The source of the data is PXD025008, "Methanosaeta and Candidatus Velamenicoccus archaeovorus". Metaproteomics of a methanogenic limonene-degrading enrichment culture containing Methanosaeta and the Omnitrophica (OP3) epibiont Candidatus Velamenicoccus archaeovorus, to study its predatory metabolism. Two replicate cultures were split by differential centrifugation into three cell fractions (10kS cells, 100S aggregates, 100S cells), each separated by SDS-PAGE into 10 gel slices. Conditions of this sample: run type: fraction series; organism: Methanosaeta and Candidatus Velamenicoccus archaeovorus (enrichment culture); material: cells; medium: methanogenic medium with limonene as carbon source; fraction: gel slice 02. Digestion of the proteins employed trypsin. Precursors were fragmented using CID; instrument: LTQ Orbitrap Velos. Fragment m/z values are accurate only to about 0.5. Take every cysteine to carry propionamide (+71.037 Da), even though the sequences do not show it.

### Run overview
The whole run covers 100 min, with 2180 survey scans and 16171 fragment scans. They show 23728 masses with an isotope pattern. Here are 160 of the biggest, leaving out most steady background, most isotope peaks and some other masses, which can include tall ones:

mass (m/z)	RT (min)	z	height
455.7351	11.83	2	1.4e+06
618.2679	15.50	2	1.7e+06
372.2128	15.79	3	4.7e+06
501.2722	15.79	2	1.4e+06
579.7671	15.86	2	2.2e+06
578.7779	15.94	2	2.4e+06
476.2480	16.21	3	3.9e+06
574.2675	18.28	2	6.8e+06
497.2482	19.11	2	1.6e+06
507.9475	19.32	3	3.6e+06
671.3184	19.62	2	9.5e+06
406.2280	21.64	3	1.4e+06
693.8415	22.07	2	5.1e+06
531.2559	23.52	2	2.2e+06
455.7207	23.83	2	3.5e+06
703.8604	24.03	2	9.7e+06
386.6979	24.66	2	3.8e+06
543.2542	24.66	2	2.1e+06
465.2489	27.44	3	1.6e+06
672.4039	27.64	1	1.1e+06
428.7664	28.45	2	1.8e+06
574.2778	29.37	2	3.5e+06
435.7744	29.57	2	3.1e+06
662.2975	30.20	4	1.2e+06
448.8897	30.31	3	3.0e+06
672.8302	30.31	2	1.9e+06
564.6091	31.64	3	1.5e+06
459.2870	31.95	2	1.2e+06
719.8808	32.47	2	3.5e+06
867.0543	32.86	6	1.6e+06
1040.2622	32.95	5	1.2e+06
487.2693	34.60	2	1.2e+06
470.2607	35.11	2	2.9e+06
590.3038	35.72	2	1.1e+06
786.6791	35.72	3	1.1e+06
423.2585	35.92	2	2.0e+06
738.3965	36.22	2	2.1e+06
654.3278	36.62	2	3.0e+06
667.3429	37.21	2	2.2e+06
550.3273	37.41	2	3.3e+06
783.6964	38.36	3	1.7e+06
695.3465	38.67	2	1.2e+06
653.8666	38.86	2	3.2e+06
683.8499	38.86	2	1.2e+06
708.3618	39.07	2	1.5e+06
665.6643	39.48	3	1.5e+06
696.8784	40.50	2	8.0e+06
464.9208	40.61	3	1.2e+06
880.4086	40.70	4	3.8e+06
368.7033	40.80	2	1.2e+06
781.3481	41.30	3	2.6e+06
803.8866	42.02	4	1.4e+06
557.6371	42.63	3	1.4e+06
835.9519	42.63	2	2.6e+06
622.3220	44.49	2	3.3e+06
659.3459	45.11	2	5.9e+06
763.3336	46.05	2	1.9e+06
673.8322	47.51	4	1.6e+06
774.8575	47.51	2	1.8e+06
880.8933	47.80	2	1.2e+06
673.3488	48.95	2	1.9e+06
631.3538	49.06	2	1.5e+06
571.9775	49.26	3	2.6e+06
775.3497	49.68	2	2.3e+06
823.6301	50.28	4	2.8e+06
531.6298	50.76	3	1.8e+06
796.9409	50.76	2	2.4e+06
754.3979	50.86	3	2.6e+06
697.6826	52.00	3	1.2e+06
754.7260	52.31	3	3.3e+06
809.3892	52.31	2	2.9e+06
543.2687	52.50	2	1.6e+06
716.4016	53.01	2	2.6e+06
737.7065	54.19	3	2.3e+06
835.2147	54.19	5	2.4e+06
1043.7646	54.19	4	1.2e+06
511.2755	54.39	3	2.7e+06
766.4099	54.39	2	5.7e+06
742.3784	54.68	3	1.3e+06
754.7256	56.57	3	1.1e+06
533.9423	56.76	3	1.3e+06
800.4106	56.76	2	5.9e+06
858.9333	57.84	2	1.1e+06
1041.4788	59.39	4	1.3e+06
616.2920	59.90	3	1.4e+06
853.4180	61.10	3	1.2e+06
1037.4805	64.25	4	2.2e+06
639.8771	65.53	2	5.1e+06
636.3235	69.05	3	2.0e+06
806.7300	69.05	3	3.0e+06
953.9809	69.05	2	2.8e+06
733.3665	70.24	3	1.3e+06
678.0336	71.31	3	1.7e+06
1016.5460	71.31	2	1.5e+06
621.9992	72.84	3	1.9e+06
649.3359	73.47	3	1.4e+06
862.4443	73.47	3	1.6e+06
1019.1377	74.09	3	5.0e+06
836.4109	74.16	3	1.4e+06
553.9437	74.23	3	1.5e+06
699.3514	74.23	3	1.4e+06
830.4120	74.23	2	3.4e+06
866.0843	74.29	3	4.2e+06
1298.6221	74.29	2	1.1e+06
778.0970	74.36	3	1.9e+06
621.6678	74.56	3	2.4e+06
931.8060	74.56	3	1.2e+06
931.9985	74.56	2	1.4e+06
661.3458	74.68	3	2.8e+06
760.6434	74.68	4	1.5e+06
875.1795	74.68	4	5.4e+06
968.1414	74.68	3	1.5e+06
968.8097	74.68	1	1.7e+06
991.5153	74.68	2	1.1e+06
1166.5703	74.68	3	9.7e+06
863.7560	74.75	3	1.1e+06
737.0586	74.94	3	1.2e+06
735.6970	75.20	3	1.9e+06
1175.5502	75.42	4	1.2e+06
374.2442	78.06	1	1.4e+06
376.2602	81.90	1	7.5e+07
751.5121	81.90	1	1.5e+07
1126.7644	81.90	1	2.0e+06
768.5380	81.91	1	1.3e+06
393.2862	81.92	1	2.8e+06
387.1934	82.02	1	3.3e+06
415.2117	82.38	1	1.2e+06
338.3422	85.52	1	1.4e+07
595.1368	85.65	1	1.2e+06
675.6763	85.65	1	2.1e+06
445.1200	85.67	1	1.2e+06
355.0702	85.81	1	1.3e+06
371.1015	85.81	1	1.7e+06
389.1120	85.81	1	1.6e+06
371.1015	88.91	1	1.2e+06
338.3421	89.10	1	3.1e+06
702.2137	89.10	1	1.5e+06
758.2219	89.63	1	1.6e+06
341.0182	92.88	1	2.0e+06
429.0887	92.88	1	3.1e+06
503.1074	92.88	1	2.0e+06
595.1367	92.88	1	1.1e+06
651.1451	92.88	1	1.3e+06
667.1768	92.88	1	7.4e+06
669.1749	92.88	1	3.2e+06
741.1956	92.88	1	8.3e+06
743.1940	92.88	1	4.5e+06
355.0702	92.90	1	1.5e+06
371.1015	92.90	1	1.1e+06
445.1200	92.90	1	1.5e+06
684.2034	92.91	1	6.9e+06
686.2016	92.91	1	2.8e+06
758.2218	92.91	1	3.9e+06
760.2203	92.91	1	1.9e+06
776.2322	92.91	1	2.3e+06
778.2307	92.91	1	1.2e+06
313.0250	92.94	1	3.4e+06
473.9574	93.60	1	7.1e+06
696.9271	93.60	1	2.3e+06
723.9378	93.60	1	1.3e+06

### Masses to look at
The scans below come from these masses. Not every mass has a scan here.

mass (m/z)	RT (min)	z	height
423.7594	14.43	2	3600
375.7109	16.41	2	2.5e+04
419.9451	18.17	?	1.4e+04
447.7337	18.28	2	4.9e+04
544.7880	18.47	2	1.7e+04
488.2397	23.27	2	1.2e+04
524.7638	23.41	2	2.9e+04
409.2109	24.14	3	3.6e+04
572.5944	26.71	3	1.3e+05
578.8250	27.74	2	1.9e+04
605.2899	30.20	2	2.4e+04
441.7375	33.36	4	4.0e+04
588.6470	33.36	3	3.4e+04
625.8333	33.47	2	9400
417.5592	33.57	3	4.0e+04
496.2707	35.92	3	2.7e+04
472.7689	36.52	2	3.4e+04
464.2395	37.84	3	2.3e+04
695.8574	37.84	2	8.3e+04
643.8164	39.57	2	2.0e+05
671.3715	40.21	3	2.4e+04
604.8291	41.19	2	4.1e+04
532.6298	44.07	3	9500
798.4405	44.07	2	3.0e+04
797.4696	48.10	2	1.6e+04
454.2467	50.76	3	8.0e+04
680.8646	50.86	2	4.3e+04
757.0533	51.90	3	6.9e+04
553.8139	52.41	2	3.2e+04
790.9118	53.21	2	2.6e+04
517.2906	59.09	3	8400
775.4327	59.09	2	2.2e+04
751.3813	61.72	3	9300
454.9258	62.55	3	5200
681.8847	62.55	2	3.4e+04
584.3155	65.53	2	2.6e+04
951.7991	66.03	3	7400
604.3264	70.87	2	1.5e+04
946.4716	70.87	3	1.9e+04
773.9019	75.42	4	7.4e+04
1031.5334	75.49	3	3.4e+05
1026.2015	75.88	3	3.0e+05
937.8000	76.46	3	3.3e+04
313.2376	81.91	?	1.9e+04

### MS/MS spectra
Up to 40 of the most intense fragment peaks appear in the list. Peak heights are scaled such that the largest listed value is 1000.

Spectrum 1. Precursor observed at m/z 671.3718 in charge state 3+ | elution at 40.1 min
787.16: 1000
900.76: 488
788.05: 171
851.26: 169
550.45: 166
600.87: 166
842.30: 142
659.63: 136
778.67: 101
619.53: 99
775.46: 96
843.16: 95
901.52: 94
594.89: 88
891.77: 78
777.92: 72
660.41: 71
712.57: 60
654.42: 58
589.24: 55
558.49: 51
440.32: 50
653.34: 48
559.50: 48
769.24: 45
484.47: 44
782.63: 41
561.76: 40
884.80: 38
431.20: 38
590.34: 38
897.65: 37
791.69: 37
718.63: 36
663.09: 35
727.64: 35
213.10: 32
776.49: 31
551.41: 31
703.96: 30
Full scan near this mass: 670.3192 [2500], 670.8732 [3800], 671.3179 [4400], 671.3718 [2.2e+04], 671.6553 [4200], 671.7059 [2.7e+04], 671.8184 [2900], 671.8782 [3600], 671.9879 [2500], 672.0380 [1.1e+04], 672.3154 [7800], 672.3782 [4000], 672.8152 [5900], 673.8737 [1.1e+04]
Peptide candidates:
  VIVQPEKINDTDTTVLAR (prob. 90%)
Annotation: y7 = 775.46, y14++ = 787.16, y15++ +Q = 851.26, y16++ +V = 900.76, b2 +VI = 213.10, b11++ = 619.53, b13++ +DT = 727.64, y16-H2O+++ = 594.89, y16+++ or y11-H2O++ = 600.87, y15-H2O++ or y15-NH3++ = 842.30

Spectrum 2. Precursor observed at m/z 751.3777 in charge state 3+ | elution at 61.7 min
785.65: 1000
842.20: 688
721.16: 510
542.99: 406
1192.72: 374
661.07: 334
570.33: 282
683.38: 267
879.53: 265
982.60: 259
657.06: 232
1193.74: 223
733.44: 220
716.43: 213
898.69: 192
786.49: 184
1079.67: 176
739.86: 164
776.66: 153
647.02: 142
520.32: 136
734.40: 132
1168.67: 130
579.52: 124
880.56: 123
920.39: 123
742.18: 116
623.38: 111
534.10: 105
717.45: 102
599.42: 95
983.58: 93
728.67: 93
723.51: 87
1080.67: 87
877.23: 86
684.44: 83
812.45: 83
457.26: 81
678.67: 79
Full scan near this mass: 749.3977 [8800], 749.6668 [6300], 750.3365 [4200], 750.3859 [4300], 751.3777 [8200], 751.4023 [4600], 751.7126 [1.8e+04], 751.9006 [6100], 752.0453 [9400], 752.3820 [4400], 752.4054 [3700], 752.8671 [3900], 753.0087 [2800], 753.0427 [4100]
Peptide candidates:
  [Gln->pyro-Glu]-QSEELLEQDIHPTVIAAGYR (prob. 90%)
Annotation: y10++ = 542.99, y12++ +DI = 657.06, y13++ +Q = 721.16, y14++ +E = 785.65, y15++ +L = 842.20, y16++ +L = 898.69, b4 = 457.26, b5 +L = 570.33, b6 +L = 683.38, b7 +E = 812.45, b10 +QDI = 1168.67, y5-NH3 = 520.32, y11++ or y16+++ = 599.42, b6 M+1 = 684.44

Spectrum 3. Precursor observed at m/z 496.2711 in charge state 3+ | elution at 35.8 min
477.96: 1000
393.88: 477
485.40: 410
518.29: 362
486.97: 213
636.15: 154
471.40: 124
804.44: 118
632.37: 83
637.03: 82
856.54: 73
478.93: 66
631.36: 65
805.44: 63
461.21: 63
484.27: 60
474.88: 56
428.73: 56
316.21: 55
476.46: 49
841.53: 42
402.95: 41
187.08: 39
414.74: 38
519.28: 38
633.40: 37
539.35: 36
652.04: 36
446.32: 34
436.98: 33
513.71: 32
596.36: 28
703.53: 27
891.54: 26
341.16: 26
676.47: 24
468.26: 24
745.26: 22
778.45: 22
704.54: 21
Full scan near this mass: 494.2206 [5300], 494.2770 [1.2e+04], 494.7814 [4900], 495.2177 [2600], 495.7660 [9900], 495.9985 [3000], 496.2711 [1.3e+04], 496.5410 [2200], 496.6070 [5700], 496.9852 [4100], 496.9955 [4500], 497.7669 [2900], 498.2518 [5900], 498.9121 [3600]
Peptide candidates:
  KPTLVGPYLGNDGR (prob. 85%)
Annotation: y4 = 461.21, y5 +G = 518.29, y6++ +L = 316.21, y8 +PY = 891.54, y8++ = 446.32, y9++ +G = 474.88, b5 = 539.35, b6 +G = 596.36, b8 +PY = 856.54, b8++ = 428.73, b9++ +L = 485.40, y5 M+1 = 519.28

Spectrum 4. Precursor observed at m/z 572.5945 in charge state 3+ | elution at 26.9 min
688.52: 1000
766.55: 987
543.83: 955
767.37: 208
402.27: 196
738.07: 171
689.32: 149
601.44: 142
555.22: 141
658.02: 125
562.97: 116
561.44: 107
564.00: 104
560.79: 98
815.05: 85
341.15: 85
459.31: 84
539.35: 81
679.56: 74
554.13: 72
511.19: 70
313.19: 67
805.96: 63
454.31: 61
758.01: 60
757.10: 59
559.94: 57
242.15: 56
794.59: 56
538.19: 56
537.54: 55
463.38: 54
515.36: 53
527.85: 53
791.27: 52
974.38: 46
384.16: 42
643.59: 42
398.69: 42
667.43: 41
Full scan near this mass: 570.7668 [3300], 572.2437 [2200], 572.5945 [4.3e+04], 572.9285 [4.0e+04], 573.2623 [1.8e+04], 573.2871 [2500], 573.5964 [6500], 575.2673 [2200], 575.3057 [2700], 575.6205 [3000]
Peptide candidates:
  SPGVCFEEEQHPTGK (prob. 99%)
Annotation: y4 = 402.27, y5 +H = 539.35, y6 +Q = 667.43, y7++ +E = 398.69, y8++ +E = 463.38, y9++ +E = 527.85, y10++ +F = 601.44, y11++ +C = 688.52, y11+++ = 459.31, y12++ +V = 738.07, y13++ +G = 766.55, y14++ +P = 815.05, y14+++ = 543.83, b3 +SPG = 242.15, b4 +V = 341.15, b5 +C = 515.36, b7 +FE = 791.27, b11++ = 658.02, b13++ +PT = 757.10, y4-H2O = 384.16, y8-H2O++ = 454.31, y14-H2O++ = 805.96, a4 = 313.19

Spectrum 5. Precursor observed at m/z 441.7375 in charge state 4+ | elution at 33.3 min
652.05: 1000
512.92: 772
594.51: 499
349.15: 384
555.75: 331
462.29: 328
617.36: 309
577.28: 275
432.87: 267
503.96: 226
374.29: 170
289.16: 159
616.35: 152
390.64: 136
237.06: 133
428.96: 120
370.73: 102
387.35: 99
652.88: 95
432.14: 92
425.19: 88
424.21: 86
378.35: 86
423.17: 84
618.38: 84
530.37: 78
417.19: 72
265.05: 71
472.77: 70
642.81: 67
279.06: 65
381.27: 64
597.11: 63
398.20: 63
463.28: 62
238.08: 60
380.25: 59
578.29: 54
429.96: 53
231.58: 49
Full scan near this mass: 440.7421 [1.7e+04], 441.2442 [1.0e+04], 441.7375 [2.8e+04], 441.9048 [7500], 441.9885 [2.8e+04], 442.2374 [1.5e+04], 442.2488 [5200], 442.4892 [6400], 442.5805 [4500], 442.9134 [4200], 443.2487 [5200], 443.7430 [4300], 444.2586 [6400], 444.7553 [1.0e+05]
Peptide candidates:
  IRDITRPATYDISDK (prob. 90%)
Annotation: y3 +SDK = 349.15, y4 +I = 462.29, y4++ = 231.58, y5 +D = 577.28, y5++ = 289.16, y6++ +Y = 370.73, y11+++ = 423.17, b6++ = 378.35, b9++ +PAT = 512.92, b10++ +Y = 594.51, b11++ +D = 652.05, b9-H2O++ = 503.96, y4 M+1 = 463.28, y5 M+1 = 578.29

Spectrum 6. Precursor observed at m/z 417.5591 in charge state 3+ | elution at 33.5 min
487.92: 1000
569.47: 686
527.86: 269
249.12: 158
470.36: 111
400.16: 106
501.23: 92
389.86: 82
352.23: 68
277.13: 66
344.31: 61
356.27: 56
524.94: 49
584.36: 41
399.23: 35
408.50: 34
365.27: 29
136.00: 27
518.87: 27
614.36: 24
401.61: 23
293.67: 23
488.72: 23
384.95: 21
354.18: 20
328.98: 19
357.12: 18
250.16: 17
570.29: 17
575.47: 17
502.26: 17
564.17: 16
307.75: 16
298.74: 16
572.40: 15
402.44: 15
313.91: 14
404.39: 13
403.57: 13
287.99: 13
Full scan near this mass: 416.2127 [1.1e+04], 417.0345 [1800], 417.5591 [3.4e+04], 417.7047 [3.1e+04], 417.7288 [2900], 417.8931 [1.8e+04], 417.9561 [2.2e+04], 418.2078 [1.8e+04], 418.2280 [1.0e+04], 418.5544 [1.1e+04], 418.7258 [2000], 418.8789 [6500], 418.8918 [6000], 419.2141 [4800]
Peptide candidates:
  IYGDDLGKIEK (prob. 99%)
Annotation: y6++ = 344.31, y9++ +GDD = 487.92, y10++ +Y = 569.47, b2 +IY = 277.13, a2 = 249.12, imm(Y) = 136.00

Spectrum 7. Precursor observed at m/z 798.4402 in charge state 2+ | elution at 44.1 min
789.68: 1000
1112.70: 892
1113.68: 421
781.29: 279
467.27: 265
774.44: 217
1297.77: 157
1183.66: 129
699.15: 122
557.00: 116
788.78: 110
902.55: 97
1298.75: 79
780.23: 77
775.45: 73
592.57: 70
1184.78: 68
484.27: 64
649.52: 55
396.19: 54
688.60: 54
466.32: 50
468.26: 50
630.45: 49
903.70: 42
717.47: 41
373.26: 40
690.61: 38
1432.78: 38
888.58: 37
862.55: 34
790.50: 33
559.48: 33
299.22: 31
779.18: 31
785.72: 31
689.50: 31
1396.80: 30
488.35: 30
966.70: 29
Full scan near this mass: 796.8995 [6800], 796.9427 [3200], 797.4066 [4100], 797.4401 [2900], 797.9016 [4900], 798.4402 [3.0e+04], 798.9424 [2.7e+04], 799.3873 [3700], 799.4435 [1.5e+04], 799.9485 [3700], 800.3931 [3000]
Peptide candidates:
  QAVNAPIQGSAADLIK (prob. 99%)
Annotation: y3 +LIK = 373.26, y4 +D = 488.35, y5 +A = 559.48, y6 +A = 630.45, y7 +S = 717.47, y8 +G = 774.44, y9 +Q = 902.55, y11 +PI = 1112.70, y11++ = 557.00, y12 +A = 1183.66, y12++ = 592.57, y13 +N = 1297.77, y13++ = 649.52, y14 +V = 1396.80, y14++ = 699.15, b3 +QAV = 299.22, b5 +NA = 484.27, b10 = 966.70, b4-NH3 = 396.19, b5-H2O = 466.32, b5-NH3 = 467.27, b9-NH3 = 862.55, b15-NH3 = 1432.78, precursor-H2O++ = 789.68, b5-NH3 M+1 = 468.26, y8 M+1 = 775.45, y9 M+1 = 903.70, y11 M+1 = 1113.68, y12 M+1 = 1184.78, y13 M+1 = 1298.75

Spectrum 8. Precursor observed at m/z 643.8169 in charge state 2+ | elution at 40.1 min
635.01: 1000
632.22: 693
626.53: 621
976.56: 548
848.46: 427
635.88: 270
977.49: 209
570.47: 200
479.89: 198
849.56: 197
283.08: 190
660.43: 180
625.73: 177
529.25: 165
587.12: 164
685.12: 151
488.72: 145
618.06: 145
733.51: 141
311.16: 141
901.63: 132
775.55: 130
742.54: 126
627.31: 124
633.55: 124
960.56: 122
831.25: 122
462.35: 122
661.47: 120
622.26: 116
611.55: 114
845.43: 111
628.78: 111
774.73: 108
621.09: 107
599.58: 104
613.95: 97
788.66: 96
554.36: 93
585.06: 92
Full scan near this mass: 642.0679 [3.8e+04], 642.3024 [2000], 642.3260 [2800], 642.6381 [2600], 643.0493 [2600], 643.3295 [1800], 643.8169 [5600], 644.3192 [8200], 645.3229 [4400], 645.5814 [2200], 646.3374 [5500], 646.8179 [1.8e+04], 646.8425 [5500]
Peptide candidates:
  FYQDTGIDISK (prob. 99%)
Annotation: y4 = 462.35, y6 +GI = 632.22, y7 +T = 733.51, y8 +D = 848.46, y9 +Q = 976.56, y9++ = 488.72, y10++ +Y = 570.47, b2 +FY = 311.16, b4 +QD = 554.36, a2 = 283.08, precursor-H2O++ = 635.01, y8 M+1 = 849.56, y9 M+1 = 977.49

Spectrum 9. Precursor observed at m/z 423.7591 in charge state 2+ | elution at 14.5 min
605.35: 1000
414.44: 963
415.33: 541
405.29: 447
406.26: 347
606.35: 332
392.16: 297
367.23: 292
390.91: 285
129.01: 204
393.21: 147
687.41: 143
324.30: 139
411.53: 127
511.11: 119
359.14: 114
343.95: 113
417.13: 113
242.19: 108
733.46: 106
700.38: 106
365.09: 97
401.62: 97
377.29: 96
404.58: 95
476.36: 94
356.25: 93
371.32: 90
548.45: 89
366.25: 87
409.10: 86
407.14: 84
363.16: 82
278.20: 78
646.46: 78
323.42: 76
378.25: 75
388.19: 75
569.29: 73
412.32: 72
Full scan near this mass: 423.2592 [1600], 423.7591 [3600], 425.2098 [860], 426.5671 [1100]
Peptide candidates:
  LKEVVMK (prob. 99%)
Annotation: y2 +MK = 278.20, y3 +V = 377.29, y4 +V = 476.36, y5 +E = 605.35, y6 +K = 733.46, y6++ = 367.23, b2 +LK = 242.19, b3 +E = 371.32, b5 +VV = 569.29, b6 +M = 700.38, y3-H2O = 359.14, precursor-H2O++ = 414.44, y5 M+1 = 606.35

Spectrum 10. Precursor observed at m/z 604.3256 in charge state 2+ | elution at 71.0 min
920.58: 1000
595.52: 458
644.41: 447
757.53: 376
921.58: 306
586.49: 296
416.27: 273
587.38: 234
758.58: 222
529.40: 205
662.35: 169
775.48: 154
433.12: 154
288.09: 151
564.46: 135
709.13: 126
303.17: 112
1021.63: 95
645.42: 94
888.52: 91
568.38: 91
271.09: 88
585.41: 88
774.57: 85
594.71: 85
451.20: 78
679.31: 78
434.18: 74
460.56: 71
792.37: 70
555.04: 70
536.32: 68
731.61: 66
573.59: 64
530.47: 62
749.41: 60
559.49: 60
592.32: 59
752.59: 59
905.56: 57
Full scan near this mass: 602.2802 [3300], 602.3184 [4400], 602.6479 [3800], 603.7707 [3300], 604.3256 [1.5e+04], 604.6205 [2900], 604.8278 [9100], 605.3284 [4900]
Peptide candidates:
  WTYLDILQR (prob. 99%)
Annotation: y2 +QR = 303.17, y3 +L = 416.27, y4 +I = 529.40, y5 +D = 644.41, y6 +L = 757.53, y7 +Y = 920.58, y8 +T = 1021.63, b2 +WT = 288.09, b3 +Y = 451.20, b4 +L = 564.46, b5 +D = 679.31, b6 +I = 792.37, b7 +L = 905.56, b3-H2O = 433.12, a4 = 536.32, precursor-H2O++ = 595.52, y4 M+1 = 530.47, y5 M+1 = 645.42, y6 M+1 = 758.58, y7 M+1 = 921.58

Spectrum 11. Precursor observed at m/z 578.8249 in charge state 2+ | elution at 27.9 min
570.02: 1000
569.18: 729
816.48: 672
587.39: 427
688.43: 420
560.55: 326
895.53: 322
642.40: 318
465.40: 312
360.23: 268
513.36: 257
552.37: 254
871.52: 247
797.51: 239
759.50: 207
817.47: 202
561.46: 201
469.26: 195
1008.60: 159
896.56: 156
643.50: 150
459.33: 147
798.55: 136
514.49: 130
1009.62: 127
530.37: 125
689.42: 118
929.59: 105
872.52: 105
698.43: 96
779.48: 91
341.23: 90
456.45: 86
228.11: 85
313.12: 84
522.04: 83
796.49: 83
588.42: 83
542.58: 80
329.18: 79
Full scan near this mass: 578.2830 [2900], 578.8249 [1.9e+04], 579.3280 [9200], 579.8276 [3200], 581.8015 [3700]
Peptide candidates:
  AGVLGATGAVGQR (prob. 99%)
Annotation: y3 +GQR = 360.23, y4 +V = 459.33, y5 +A = 530.37, y6 +G = 587.39, y7 +T = 688.43, y8 +A = 759.50, y9 +G = 816.48, y10 +L = 929.59, y10++ = 465.40, b3 +AGV = 228.11, b4 +L = 341.23, b6 +GA = 469.26, b9 +TGA = 698.43, b10 +V = 797.51, y5-NH3 = 513.36, y10-H2O++ = 456.45, b7-H2O = 552.37, b10-H2O = 779.48, precursor-H2O++ = 570.02, y6 M+1 = 588.42, y7 M+1 = 689.42, b10 M+1 = 798.55, y9 M+1 = 817.47

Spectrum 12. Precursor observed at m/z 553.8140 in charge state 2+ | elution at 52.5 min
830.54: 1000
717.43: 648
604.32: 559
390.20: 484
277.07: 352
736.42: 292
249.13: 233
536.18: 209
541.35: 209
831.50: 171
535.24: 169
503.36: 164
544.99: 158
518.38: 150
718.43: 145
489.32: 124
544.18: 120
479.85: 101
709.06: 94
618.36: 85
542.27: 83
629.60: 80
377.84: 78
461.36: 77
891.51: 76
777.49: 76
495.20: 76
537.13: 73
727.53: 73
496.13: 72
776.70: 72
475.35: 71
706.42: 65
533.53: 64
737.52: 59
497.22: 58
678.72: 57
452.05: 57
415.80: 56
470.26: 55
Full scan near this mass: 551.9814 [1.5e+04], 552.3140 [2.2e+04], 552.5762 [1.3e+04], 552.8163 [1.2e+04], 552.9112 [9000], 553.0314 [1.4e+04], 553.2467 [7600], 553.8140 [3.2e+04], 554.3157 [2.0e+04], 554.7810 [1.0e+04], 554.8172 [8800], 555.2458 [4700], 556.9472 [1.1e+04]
Peptide candidates:
  IYLLDVTNR (prob. 99%)
Annotation: y3 +TNR = 390.20, y4 +V = 489.32, y5 +D = 604.32, y6 +L = 717.43, y7 +L = 830.54, y7++ = 415.80, b2 +IY = 277.07, b4 +LL = 503.36, b5 +D = 618.36, a2 = 249.13, a4 = 475.35, precursor-H2O++ = 544.99, y6 M+1 = 718.43, y7 M+1 = 831.50

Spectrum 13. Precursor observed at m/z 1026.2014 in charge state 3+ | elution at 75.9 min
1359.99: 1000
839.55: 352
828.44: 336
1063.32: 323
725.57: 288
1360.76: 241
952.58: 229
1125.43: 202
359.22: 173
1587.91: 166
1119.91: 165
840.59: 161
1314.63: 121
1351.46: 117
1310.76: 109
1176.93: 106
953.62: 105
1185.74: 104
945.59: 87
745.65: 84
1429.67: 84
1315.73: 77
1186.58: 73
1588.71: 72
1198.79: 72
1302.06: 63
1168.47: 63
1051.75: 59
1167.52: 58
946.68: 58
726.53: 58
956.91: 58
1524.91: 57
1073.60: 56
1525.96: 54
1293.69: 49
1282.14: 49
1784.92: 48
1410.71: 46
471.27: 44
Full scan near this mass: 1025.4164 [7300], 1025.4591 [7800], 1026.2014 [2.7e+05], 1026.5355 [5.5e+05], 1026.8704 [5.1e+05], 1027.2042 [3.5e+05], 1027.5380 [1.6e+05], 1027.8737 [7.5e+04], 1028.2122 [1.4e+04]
Peptide candidates:
  ILPEEDMPFLEDGTPVELVLNPLGVPSR (prob. 90%)
Annotation: y3 +PSR = 359.22, y7 = 725.57, y8 +N = 839.55, y9 +L = 952.58, y10 +V = 1051.75, y12 +EL = 1293.69, y14++ +PV = 745.65, y21++ = 1125.43, b7 = 828.44, b10 +PFL = 1185.74, b11 +E = 1314.63, b12 +D = 1429.67, b14 +GT = 1587.91, b17++ +PVE = 956.91, b19++ +LV = 1063.32, b20++ +L = 1119.91, b21++ +N = 1176.93, b25++ = 1359.99, y7 M+1 = 726.53, y8 M+1 = 840.59, y9 M+1 = 953.62, b10 M+1 = 1186.58, b11 M+1 = 1315.73

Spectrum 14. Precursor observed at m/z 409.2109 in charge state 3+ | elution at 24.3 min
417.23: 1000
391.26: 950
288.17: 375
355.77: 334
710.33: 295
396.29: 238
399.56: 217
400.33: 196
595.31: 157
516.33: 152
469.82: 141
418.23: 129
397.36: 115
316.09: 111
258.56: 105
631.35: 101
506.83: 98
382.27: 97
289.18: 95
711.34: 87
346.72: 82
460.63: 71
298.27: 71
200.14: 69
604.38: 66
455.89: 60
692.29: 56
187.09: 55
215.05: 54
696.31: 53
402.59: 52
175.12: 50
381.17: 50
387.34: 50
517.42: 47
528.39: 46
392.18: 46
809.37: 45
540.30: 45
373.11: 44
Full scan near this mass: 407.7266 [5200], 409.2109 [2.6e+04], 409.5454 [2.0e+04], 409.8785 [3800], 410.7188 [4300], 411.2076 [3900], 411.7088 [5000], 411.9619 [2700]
Peptide candidates:
  GIHTGEDVELR (prob. 99%)
Annotation: y1 +R = 175.12, y2 +L = 288.17, y3 +E = 417.23, y4 +V = 516.33, y5 +D = 631.35, y5++ = 316.09, y9++ = 528.39, b6 = 595.31, b6++ = 298.27, b7 +D = 710.33, b7++ = 355.77, b8 +V = 809.37, b9++ +E = 469.82, b4-H2O = 391.26, b7-H2O = 692.29, b8-H2O++ = 396.29, b7-H2O++ or y9-H2O+++ = 346.72, b4-H2O M+1 = 392.18, y3 M+1 = 418.23, y4 M+1 = 517.42, b7 M+1 = 711.34

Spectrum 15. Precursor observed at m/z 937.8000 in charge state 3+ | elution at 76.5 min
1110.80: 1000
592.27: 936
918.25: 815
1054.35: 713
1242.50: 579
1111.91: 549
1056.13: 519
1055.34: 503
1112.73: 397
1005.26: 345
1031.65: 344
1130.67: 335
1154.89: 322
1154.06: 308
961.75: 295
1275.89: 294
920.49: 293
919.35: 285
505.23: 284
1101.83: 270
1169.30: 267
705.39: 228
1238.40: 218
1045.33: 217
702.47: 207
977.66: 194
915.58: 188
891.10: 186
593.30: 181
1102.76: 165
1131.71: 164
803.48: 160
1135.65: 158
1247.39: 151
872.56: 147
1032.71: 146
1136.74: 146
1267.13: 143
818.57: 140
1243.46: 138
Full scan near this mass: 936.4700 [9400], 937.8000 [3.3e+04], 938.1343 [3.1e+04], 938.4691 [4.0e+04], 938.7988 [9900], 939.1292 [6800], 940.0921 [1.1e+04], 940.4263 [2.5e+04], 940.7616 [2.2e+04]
Peptide candidates:
  NDVFILTSSGTGAMESAVVNLLSWGDK (prob. 99%)
Annotation: y4 = 505.23, y5 +S = 592.27, y6 +L = 705.39, y7 +L = 818.57, y9 +VN = 1031.65, y10 +V = 1130.67, y18++ = 918.25, y19++ +S = 961.75, y20++ +S = 1005.26, y24++ = 1242.50, b6 = 702.47, b7 +T = 803.48, b9 +SS = 977.66, b11 +GT = 1135.65, b18++ = 891.10, b21++ +VNL = 1054.35, b22++ +L = 1110.80, b23++ +S = 1154.06, b24++ +W = 1247.39, b25++ +G = 1275.89, y8-NH3 = 915.58, b8-H2O = 872.56, b22-H2O++ = 1101.83, b24-H2O++ = 1238.40, y5 M+1 = 593.30, y9 M+1 = 1032.71, y10 M+1 = 1131.71

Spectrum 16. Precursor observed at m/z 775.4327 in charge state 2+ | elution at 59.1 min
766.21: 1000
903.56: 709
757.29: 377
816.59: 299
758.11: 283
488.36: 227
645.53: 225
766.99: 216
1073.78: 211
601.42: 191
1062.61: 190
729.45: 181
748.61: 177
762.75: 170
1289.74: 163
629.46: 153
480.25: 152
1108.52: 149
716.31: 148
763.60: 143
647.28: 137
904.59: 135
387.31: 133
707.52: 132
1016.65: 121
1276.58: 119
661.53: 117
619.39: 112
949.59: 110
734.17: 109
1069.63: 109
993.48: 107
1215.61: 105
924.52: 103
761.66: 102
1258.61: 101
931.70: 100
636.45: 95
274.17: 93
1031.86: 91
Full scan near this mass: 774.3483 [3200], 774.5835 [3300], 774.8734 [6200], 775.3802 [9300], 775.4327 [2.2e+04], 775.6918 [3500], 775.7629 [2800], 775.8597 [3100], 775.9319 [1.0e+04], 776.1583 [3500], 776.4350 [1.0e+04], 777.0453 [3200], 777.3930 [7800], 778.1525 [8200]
Peptide candidates:
  IFTDGLSSQITIVR (prob. 99%)
Annotation: y2 +VR = 274.17, y3 +I = 387.31, y4 +T = 488.36, y5 +I = 601.42, y6 +Q = 729.45, y7 +S = 816.59, y8 +S = 903.56, y9 +L = 1016.65, y10 +G = 1073.78, y12 +TD = 1289.74, y12++ = 645.53, b6 = 647.28, b9 +SSQ = 949.59, b10 +I = 1062.61, b12 +TI = 1276.58, b6-H2O = 629.46, b7-H2O = 716.31, b12-H2O = 1258.61, a6 = 619.39, precursor-H2O++ = 766.21, y8 M+1 = 904.59

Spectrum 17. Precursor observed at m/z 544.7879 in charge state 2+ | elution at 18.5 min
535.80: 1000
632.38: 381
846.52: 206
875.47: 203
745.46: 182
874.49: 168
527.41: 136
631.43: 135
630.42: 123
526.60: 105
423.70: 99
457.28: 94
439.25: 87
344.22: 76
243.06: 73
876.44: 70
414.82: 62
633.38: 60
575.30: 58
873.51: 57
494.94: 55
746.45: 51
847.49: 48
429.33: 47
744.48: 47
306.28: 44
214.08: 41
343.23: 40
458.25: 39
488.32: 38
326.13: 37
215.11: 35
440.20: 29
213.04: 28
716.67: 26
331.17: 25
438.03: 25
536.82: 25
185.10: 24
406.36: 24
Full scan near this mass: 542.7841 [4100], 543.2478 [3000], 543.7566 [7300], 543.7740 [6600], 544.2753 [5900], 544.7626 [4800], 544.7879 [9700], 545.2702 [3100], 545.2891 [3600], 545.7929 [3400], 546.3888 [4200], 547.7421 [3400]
Peptide candidates:
  LETIGSNQAR (prob. 99%)
Annotation: y4 = 488.32, y5 +S = 575.30, y6 +G = 632.38, y7 +I = 745.46, y8 +T = 846.52, y8++ = 423.70, b2 +LE = 243.06, b3 +T = 344.22, b4 +I = 457.28, b3-H2O = 326.13, b4-H2O = 439.25, a4 = 429.33, precursor-H2O++ = 535.80, b4-H2O M+1 = 440.20, b4 M+1 = 458.25, y6 M+1 = 633.38, y7 M+1 = 746.45, y8 M+1 = 847.49

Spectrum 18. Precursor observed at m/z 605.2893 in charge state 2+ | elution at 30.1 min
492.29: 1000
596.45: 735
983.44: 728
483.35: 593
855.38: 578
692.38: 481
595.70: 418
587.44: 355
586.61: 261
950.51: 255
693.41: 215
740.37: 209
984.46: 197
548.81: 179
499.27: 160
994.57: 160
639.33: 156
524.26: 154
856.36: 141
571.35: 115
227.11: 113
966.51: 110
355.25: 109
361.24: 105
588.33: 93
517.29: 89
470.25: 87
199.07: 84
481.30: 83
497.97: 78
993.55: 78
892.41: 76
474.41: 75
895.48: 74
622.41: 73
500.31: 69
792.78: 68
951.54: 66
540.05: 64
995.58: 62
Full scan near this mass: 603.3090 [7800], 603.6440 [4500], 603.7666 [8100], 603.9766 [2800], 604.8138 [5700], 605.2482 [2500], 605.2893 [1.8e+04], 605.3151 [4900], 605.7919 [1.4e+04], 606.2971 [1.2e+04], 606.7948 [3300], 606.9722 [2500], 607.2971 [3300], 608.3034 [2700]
Peptide candidates:
  LLQDTDYADR (prob. 99%)
Annotation: y3 +ADR = 361.24, y4 +Y = 524.26, y5 +D = 639.33, y6 +T = 740.37, y7 +D = 855.38, y8 +Q = 983.44, y8++ = 492.29, y9++ +L = 548.81, b2 +LL = 227.11, b3 +Q = 355.25, b4 +D = 470.25, b5 +T = 571.35, y5-NH3 = 622.41, y8-NH3 = 966.51, y8-H2O++ = 483.35, a2 = 199.07, a8 = 892.41, precursor-H2O++ = 596.45, y7 M+1 = 856.36, y8 M+1 = 984.46

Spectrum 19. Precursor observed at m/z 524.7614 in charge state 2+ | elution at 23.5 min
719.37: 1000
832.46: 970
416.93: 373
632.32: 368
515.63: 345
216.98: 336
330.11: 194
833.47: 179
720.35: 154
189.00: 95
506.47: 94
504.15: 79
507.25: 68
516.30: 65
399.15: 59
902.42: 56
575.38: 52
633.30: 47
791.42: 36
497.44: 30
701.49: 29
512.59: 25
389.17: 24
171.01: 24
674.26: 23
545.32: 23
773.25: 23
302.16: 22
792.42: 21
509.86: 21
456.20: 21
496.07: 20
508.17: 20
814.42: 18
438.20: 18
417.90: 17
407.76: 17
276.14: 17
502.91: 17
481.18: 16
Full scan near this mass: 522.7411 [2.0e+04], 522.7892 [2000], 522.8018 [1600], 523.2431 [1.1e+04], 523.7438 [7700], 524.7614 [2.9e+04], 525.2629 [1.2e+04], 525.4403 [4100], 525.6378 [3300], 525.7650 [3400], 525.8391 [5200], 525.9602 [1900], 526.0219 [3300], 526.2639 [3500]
Peptide candidates:
  SEISGADIEK (prob. 99%)
Annotation: y2 +EK = 276.14, y4 +DI = 504.15, y5 +A = 575.38, y6 +G = 632.32, y7 +S = 719.37, y8 +I = 832.46, y8++ = 416.93, b2 +SE = 216.98, b3 +I = 330.11, b6 +SGA = 545.32, b8 +DI = 773.25, b9 +E = 902.42, y8-H2O = 814.42, b4-H2O = 399.15, b5-H2O = 456.20, a2 = 189.00, a3 = 302.16, precursor-H2O++ = 515.63, y6 M+1 = 633.30, y7 M+1 = 720.35, y8 M+1 = 833.47

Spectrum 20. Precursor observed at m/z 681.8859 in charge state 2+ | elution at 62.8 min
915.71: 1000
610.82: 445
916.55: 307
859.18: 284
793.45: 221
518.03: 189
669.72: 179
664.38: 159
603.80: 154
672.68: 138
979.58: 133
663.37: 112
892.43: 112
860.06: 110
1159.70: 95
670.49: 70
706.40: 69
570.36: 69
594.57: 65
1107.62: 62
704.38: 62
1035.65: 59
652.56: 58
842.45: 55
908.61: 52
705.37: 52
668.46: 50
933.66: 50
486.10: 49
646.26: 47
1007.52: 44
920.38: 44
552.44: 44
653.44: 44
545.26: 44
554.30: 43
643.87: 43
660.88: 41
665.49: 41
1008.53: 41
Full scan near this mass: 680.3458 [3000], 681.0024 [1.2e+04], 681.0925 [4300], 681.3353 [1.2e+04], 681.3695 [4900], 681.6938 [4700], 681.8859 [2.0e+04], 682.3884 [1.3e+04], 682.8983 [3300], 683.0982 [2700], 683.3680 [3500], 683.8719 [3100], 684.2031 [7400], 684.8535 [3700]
Peptide candidates:
  GVVQSVSFELLGK (prob. 99%)
Annotation: y6 = 706.40, y7 +S = 793.45, y8 +V = 892.43, y9 +S = 979.58, y10 +Q = 1107.62, y10++ = 554.30, y11++ +V = 603.80, b6 = 570.36, b11 = 1159.70, b6-H2O = 552.44, precursor-H2O++ = 672.68

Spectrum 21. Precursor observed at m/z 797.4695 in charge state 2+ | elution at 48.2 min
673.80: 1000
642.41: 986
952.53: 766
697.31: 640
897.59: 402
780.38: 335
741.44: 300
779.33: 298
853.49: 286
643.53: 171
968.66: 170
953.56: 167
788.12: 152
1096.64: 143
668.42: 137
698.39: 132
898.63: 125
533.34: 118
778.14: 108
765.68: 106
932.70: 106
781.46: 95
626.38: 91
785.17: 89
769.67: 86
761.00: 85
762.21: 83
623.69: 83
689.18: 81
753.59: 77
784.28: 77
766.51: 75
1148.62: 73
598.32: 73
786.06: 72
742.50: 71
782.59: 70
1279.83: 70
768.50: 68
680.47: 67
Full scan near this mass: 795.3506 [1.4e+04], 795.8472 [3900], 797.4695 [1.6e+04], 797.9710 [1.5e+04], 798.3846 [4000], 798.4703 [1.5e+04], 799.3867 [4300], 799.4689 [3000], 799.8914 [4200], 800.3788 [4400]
Peptide candidates:
  VVVEAQAVGVPVIASR (prob. 90%)
Annotation: y6 = 642.41, y7 +V = 741.44, y9 +VG = 897.59, y10 +A = 968.66, y11 +Q = 1096.64, b6 = 626.38, b7 +A = 697.31, b9 +VG = 853.49, b10 +V = 952.53, b12 +PV = 1148.62, y13-NH3 = 1279.83, b7-NH3 = 680.47, a6 = 598.32, a8 = 768.50, y6 M+1 = 643.53, b7 M+1 = 698.39, y7 M+1 = 742.50, y9 M+1 = 898.63, b10 M+1 = 953.56

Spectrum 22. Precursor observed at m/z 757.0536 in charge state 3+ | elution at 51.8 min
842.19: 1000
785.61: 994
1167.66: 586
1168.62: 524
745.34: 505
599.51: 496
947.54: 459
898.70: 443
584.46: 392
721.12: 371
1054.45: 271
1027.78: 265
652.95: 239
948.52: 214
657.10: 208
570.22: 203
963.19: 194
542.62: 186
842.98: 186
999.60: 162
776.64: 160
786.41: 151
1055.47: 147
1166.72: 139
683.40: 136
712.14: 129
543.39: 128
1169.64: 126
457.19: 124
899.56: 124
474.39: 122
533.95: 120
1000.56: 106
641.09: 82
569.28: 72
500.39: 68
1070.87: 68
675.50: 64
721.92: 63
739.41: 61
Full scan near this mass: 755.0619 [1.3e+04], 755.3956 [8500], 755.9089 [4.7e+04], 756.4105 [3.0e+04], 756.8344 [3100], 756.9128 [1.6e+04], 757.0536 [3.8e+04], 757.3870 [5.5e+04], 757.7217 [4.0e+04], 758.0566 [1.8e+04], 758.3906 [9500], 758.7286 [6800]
Against scan 2, this peptide measures about 17.03 Da heavier. Shared peaks include scan 2's y10++, y12++, y13++, y14++, y15++ and y16++.
Peptide candidates:
  QSEELLEQDIHPTVIAAGYR (prob. 99%)
Annotation: y9 = 947.54, y10++ +H = 542.62, y11++ +I = 599.51, y12++ +D = 657.10, y13++ +Q = 721.12, y14++ +E = 785.61, y15++ +L = 842.19, y16++ +L = 898.70, y17++ +E = 963.19, y18++ +E = 1027.78, y19++ +S = 1070.87, y10-H2O++ = 533.95, y14-H2O++ = 776.64, b4-NH3 = 457.19, b5-H2O = 569.28, b5-NH3 = 570.22, b6-NH3 = 683.40, b9-H2O = 1054.45, b10-H2O++ = 584.46, b11-H2O++ = 652.95, y9++ or b4 = 474.39, y9 M+1 = 948.52

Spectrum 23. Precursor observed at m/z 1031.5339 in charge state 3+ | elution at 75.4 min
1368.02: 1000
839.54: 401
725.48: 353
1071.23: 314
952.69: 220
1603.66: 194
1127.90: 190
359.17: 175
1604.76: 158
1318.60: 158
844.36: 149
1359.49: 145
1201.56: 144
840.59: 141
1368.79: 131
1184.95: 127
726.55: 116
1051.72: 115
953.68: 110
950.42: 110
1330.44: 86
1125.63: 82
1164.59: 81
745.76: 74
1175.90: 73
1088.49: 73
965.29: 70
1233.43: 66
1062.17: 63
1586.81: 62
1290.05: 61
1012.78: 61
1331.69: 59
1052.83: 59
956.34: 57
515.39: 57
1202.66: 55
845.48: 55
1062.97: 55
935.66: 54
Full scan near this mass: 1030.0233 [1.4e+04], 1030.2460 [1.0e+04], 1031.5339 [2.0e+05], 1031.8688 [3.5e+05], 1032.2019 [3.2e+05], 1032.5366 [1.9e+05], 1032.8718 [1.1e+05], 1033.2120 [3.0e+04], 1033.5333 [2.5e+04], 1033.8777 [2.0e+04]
Compared with scan 13, the neutral mass is about 16.00 Da heavier. Recurring here: that scan's y3, y7, y8, y9, y10 and y14++. Moved by the same mass, divided by the ion's charge: that scan's b7 to 844.36, b10 to 1201.56, b11 to 1330.44, b14 to 1603.66, b17++ to 965.29.
Peptide candidates:
  ILPEEDM[Oxidation]PFLEDGTPVELVLNPLGVPSR (prob. 90%)
Annotation: y3 +PSR = 359.17, y5 +GV = 515.39, y7 +PL = 725.48, y8 +N = 839.54, y9 +L = 952.69, y10 +V = 1051.72, y11 +L = 1164.59, y14++ +PVE = 745.76, b7 = 844.36, b9 +PF = 1088.49, b10 +L = 1201.56, b11 +E = 1330.44, b14 +DGT = 1603.66, b17++ +PVE = 965.29, b19++ +LV = 1071.23, b20++ +L = 1127.90, b21++ +N = 1184.95, b22++ +P = 1233.43, b23++ +L = 1290.05, b24++ +G = 1318.60, b25++ +V = 1368.02, y9-NH3 = 935.66, b19-H2O++ = 1062.17, y7 M+1 = 726.55, y8 M+1 = 840.59, b7 M+1 = 845.48, y9 M+1 = 953.68, y10 M+1 = 1052.83, b10 M+1 = 1202.66, b14 M+1 = 1604.76

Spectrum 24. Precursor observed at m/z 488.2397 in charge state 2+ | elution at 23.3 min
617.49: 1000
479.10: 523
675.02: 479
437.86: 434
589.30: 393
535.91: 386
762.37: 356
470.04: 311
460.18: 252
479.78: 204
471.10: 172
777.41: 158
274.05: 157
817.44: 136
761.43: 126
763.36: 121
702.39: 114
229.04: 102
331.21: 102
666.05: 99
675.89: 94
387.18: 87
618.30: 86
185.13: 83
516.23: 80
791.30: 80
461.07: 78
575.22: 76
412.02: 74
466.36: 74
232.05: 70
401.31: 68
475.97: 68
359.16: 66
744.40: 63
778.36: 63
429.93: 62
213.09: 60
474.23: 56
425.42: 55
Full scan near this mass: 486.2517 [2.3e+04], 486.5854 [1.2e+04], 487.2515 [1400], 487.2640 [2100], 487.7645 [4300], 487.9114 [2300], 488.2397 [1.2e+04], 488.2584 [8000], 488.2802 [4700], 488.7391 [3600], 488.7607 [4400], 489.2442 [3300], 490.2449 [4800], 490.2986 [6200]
Peptide candidates:
  TGDLEEVGR (prob. 99%)
Annotation: y2 +GR = 232.05, y3 +V = 331.21, y4 +E = 460.18, y5 +E = 589.30, y6 +L = 702.39, y7 +D = 817.44, y8++ +G = 437.86, b3 +TGD = 274.05, b4 +L = 387.18, b5 +E = 516.23, b7 +EV = 744.40, a4 = 359.16, precursor-H2O++ = 479.10, y4 M+1 = 461.07

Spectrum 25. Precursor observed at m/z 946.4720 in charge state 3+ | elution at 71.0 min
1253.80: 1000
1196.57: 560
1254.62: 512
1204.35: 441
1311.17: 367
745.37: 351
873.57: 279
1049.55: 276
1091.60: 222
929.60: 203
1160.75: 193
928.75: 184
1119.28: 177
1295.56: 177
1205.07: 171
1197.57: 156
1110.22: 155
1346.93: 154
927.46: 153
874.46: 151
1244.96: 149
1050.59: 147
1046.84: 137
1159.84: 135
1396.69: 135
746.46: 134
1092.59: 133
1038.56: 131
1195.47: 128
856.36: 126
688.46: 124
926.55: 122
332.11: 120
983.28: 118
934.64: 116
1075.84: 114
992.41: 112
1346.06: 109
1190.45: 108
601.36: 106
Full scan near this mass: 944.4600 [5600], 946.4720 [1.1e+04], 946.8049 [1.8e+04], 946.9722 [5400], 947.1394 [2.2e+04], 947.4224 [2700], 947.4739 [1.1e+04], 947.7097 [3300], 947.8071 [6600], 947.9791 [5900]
Peptide candidates:
  ARDILMSSATDIDEEVFAQGSGIVNAK (prob. 90%)
Annotation: y3 +NAK = 332.11, y6 +GIV = 601.36, y7 +S = 688.46, y8 +G = 745.37, y9 +Q = 873.57, y11 +FA = 1091.60, y12 +V = 1190.45, b18++ = 983.28, b20++ +QG = 1075.84, b21++ +S = 1119.28, b23++ +GI = 1204.35, b24++ +V = 1253.80, b26++ +NA = 1346.06, y10-H2O = 926.55, b21-H2O++ = 1110.22, b8-H2O or y9-NH3 = 856.36, b9-H2O or y10-NH3 = 927.46, b19++ or b10 = 1046.84, b24-H2O++ or b24-NH3++ = 1244.96, y8 M+1 = 746.46, y11 M+1 = 1092.59

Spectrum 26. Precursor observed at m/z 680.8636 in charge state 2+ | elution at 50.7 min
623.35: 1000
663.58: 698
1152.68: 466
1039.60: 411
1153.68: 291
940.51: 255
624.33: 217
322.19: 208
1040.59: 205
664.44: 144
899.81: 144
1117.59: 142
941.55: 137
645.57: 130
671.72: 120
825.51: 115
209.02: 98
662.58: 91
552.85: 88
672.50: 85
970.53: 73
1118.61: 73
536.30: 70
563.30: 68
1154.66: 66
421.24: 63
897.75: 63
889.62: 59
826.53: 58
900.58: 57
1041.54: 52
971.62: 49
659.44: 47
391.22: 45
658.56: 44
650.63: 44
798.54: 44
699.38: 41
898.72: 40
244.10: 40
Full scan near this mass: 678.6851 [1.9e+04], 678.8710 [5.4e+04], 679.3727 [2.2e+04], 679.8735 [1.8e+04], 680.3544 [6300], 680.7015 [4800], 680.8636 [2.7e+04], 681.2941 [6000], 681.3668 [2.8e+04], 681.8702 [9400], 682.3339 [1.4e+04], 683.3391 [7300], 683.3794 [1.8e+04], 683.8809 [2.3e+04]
Peptide candidates:
  AHLVDYVTAFPK (prob. 99%)
Annotation: y2 +PK = 244.10, y3 +F = 391.22, y5 +TA = 563.30, y6 +V = 662.58, y7 +Y = 825.51, y8 +D = 940.51, y9 +V = 1039.60, y10 +L = 1152.68, y11++ +H = 645.57, b2 +AH = 209.02, b3 +L = 322.19, b4 +V = 421.24, b5 +D = 536.30, b6 +Y = 699.38, b7 +V = 798.54, b9 +TA = 970.53, b10 +F = 1117.59, precursor-H2O++ = 671.72, y7 M+1 = 826.53, y8 M+1 = 941.55, b9 M+1 = 971.62, y9 M+1 = 1040.59, b10 M+1 = 1118.61, y10 M+1 = 1153.68

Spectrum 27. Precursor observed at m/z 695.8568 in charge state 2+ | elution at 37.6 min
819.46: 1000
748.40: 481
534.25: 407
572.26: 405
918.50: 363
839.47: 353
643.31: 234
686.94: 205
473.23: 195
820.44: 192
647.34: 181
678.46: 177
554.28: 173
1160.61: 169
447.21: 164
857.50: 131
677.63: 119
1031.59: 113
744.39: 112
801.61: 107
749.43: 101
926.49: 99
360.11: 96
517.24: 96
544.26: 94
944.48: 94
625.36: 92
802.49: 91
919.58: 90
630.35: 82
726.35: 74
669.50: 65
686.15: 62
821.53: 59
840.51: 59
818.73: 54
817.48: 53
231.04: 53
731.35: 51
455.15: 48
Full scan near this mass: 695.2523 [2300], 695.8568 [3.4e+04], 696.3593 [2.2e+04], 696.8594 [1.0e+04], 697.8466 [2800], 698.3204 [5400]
Peptide candidates:
  TEELVATISEGNK (prob. 99%)
Annotation: y4 = 447.21, y5 +S = 534.25, y6 +I = 647.34, y7 +T = 748.40, y8 +A = 819.46, y9 +V = 918.50, y10 +L = 1031.59, y11 +E = 1160.61, b2 +TE = 231.04, b3 +E = 360.11, b4 +L = 473.23, b5 +V = 572.26, b6 +A = 643.31, b7 +T = 744.39, b8 +I = 857.50, b9 +S = 944.48, y5-NH3 = 517.24, y6-NH3 = 630.35, y7-NH3 = 731.35, b4-H2O = 455.15, b5-H2O = 554.28, b6-H2O = 625.36, b7-H2O = 726.35, b8-H2O = 839.47, b9-H2O = 926.49, a5 = 544.26, precursor-H2O++ = 686.94, y7 M+1 = 749.43, y8 M+1 = 820.44, b8-H2O M+1 = 840.51, y9 M+1 = 919.58

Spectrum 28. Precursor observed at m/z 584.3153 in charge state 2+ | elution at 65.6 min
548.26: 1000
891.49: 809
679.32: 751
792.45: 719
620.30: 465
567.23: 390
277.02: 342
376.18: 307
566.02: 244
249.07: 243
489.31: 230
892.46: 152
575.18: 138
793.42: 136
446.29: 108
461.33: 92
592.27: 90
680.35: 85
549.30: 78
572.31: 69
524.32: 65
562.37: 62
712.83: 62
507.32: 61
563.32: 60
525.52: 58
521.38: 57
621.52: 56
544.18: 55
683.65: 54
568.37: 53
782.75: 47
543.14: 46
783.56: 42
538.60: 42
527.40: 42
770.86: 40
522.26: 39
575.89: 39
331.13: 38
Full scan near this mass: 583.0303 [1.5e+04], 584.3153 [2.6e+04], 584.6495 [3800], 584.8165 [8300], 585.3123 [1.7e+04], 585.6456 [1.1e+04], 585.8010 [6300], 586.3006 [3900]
Peptide candidates:
  YLVLMPFER (prob. 99%)
Annotation: y4 = 548.26, y5 +M = 679.32, y6 +L = 792.45, y7 +V = 891.49, y7++ = 446.29, b2 +YL = 277.02, b3 +V = 376.18, b4 +L = 489.31, b5 +M = 620.30, a2 = 249.07, a4 = 461.33, a5 = 592.27, precursor-H2O++ = 575.18, y4 M+1 = 549.30, y5 M+1 = 680.35, y6 M+1 = 793.42, y7 M+1 = 892.46

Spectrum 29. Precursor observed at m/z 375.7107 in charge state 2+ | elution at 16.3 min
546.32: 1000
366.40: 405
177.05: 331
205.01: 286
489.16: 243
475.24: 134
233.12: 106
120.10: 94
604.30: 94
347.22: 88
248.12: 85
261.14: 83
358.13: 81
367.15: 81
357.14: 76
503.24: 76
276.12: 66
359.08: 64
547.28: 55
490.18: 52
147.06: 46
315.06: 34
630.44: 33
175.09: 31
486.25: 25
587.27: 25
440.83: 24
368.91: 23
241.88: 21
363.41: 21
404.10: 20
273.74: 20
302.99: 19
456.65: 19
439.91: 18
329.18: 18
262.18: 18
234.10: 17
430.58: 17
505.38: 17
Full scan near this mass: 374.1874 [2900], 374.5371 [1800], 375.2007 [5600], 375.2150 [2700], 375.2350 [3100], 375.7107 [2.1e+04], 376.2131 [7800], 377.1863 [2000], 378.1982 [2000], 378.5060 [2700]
Peptide candidates:
  GFAQVTK (prob. 99%)
Annotation: y1 +K = 147.06, y3 +VT = 347.22, y4 +Q = 475.24, y5 +A = 546.32, b2 +GF = 205.01, b3 +A = 276.12, b4 +Q = 404.10, b5 +V = 503.24, b6 +T = 604.30, b5-NH3 = 486.25, b6-NH3 = 587.27, a2 = 177.05, y2 or a3 = 248.12, precursor-H2O++ = 366.40, imm(F) = 120.10, y5 M+1 = 547.28

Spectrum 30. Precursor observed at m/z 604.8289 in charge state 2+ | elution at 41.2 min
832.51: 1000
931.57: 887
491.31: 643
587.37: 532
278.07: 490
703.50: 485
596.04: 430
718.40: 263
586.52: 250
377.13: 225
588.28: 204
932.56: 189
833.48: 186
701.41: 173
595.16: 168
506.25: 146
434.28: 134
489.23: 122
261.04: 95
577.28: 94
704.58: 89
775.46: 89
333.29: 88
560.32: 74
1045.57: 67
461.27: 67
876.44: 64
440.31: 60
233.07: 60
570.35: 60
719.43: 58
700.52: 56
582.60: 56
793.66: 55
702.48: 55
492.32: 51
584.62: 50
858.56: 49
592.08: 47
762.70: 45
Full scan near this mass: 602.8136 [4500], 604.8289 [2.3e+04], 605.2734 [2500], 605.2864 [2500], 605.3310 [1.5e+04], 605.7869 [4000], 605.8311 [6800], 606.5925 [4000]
Peptide candidates:
  YNVEVLGTSVK (prob. 99%)
Annotation: y3 +SVK = 333.29, y4 +T = 434.28, y5 +G = 491.31, y7 +VL = 703.50, y8 +E = 832.51, y9 +V = 931.57, b2 +YN = 278.07, b3 +V = 377.13, b4 +E = 506.25, b6 +VL = 718.40, b7 +G = 775.46, b8 +T = 876.44, b2-NH3 = 261.04, b4-NH3 = 489.23, b6-H2O = 700.52, b6-NH3 = 701.41, b8-H2O = 858.56, a5 = 577.28, y6-NH3 or b5-H2O = 587.37, precursor-H2O++ = 596.04, y5 M+1 = 492.32, b6-NH3 M+1 = 702.48, y7 M+1 = 704.58, b6 M+1 = 719.43, y8 M+1 = 833.48, y9 M+1 = 932.56

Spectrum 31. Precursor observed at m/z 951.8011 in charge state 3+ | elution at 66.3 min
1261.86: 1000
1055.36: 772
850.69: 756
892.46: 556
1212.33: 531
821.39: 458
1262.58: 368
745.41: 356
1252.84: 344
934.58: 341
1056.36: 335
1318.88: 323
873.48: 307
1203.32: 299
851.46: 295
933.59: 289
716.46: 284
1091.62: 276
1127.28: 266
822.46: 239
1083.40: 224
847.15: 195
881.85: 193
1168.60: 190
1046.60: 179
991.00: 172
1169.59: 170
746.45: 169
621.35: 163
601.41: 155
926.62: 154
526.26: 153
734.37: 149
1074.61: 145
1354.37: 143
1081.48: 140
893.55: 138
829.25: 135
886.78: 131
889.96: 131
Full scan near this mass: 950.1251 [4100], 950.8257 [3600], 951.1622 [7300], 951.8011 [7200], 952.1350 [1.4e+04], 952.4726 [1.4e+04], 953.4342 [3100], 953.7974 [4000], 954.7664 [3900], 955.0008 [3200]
Against scan 25, the neutral mass is about 15.99 Da heavier. Shared peaks include scan 25's y6, y8, y9 and y11. Shifted by that mass, divided by the ion's charge: that scan's b18++ to 991.00, b20++ to 1083.40, b21++ to 1127.28, b23++ to 1212.33, b24++ to 1261.86.
Peptide candidates:
  ARDILM[Oxidation]SSATDIDEEVFAQGSGIVNAK (prob. 90%)
Annotation: y6 = 601.41, y8 +GS = 745.41, y9 +Q = 873.48, y11 +FA = 1091.62, b6 = 716.46, b16++ = 881.85, b18++ +FA = 991.00, b19++ +Q = 1055.36, b20++ +G = 1083.40, b21++ +S = 1127.28, b23++ +GI = 1212.33, b24++ +V = 1261.86, b25++ +N = 1318.88, b26++ +A = 1354.37, y5-H2O = 526.26, y10-H2O = 926.62, b23-H2O++ = 1203.32, b24-H2O++ = 1252.84, a9 = 933.59, y11-NH3 or b20-H2O++ = 1074.61, y8 M+1 = 746.45

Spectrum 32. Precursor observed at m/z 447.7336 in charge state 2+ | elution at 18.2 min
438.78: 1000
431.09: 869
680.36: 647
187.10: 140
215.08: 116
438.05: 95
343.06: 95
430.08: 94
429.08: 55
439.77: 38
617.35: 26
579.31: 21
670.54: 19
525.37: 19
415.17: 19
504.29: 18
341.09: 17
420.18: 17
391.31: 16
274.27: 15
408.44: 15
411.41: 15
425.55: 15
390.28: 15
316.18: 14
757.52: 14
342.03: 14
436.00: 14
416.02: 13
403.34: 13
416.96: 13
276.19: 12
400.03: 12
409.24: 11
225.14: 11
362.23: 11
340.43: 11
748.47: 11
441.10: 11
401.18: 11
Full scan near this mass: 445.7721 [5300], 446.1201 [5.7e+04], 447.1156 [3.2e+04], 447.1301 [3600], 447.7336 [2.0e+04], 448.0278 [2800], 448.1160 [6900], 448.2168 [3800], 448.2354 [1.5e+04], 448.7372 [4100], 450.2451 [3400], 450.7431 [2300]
Peptide candidates:
  TLTETAMK (prob. 90%)
Annotation: y5 = 579.31, y6 +T = 680.36, b2 +TL = 215.08, b6 = 617.35, a2 = 187.10, precursor-H2O++ = 438.78

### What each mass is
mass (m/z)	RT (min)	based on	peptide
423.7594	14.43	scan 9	LKEVVMK
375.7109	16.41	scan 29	GFAQVTK
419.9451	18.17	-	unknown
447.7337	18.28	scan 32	TLTETAMK
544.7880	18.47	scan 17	LETIGSNQAR
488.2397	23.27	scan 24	TGDLEEVGR
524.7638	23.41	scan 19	SEISGADIEK
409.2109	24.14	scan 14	GIHTGEDVELR
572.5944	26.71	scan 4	SPGVCFEEEQHPTGK
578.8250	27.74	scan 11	AGVLGATGAVGQR
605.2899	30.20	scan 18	LLQDTDYADR
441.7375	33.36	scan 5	IRDITRPATYDISDK
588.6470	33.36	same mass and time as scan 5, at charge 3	IRDITRPATYDISDK
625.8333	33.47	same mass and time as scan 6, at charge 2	IYGDDLGKIEK
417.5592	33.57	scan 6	IYGDDLGKIEK
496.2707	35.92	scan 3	KPTLVGPYLGNDGR
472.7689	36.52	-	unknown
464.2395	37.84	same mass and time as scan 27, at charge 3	TEELVATISEGNK
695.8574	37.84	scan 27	TEELVATISEGNK
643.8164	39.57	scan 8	FYQDTGIDISK
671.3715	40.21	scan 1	VIVQPEKINDTDTTVLAR
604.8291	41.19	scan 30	YNVEVLGTSVK
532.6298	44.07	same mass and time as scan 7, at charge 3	QAVNAPIQGSAADLIK
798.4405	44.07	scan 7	QAVNAPIQGSAADLIK
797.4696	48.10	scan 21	VVVEAQAVGVPVIASR
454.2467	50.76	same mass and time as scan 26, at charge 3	AHLVDYVTAFPK
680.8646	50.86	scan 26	AHLVDYVTAFPK
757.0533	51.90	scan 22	QSEELLEQDIHPTVIAAGYR
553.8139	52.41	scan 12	IYLLDVTNR
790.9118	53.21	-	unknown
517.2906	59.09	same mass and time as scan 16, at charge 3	IFTDGLSSQITIVR
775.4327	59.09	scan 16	IFTDGLSSQITIVR
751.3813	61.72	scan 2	[Gln->pyro-Glu]-QSEELLEQDIHPTVIAAGYR
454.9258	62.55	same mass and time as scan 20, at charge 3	GVVQSVSFELLGK
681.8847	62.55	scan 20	GVVQSVSFELLGK
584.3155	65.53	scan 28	YLVLMPFER
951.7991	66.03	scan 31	ARDILM[Oxidation]SSATDIDEEVFAQGSGIVNAK
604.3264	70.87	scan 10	WTYLDILQR
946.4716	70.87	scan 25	ARDILMSSATDIDEEVFAQGSGIVNAK
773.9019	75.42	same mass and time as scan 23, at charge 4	ILPEEDM[Oxidation]PFLEDGTPVELVLNPLGVPSR
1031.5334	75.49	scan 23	ILPEEDM[Oxidation]PFLEDGTPVELVLNPLGVPSR
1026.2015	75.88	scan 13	ILPEEDMPFLEDGTPVELVLNPLGVPSR
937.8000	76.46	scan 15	NDVFILTSSGTGAMESAVVNLLSWGDK
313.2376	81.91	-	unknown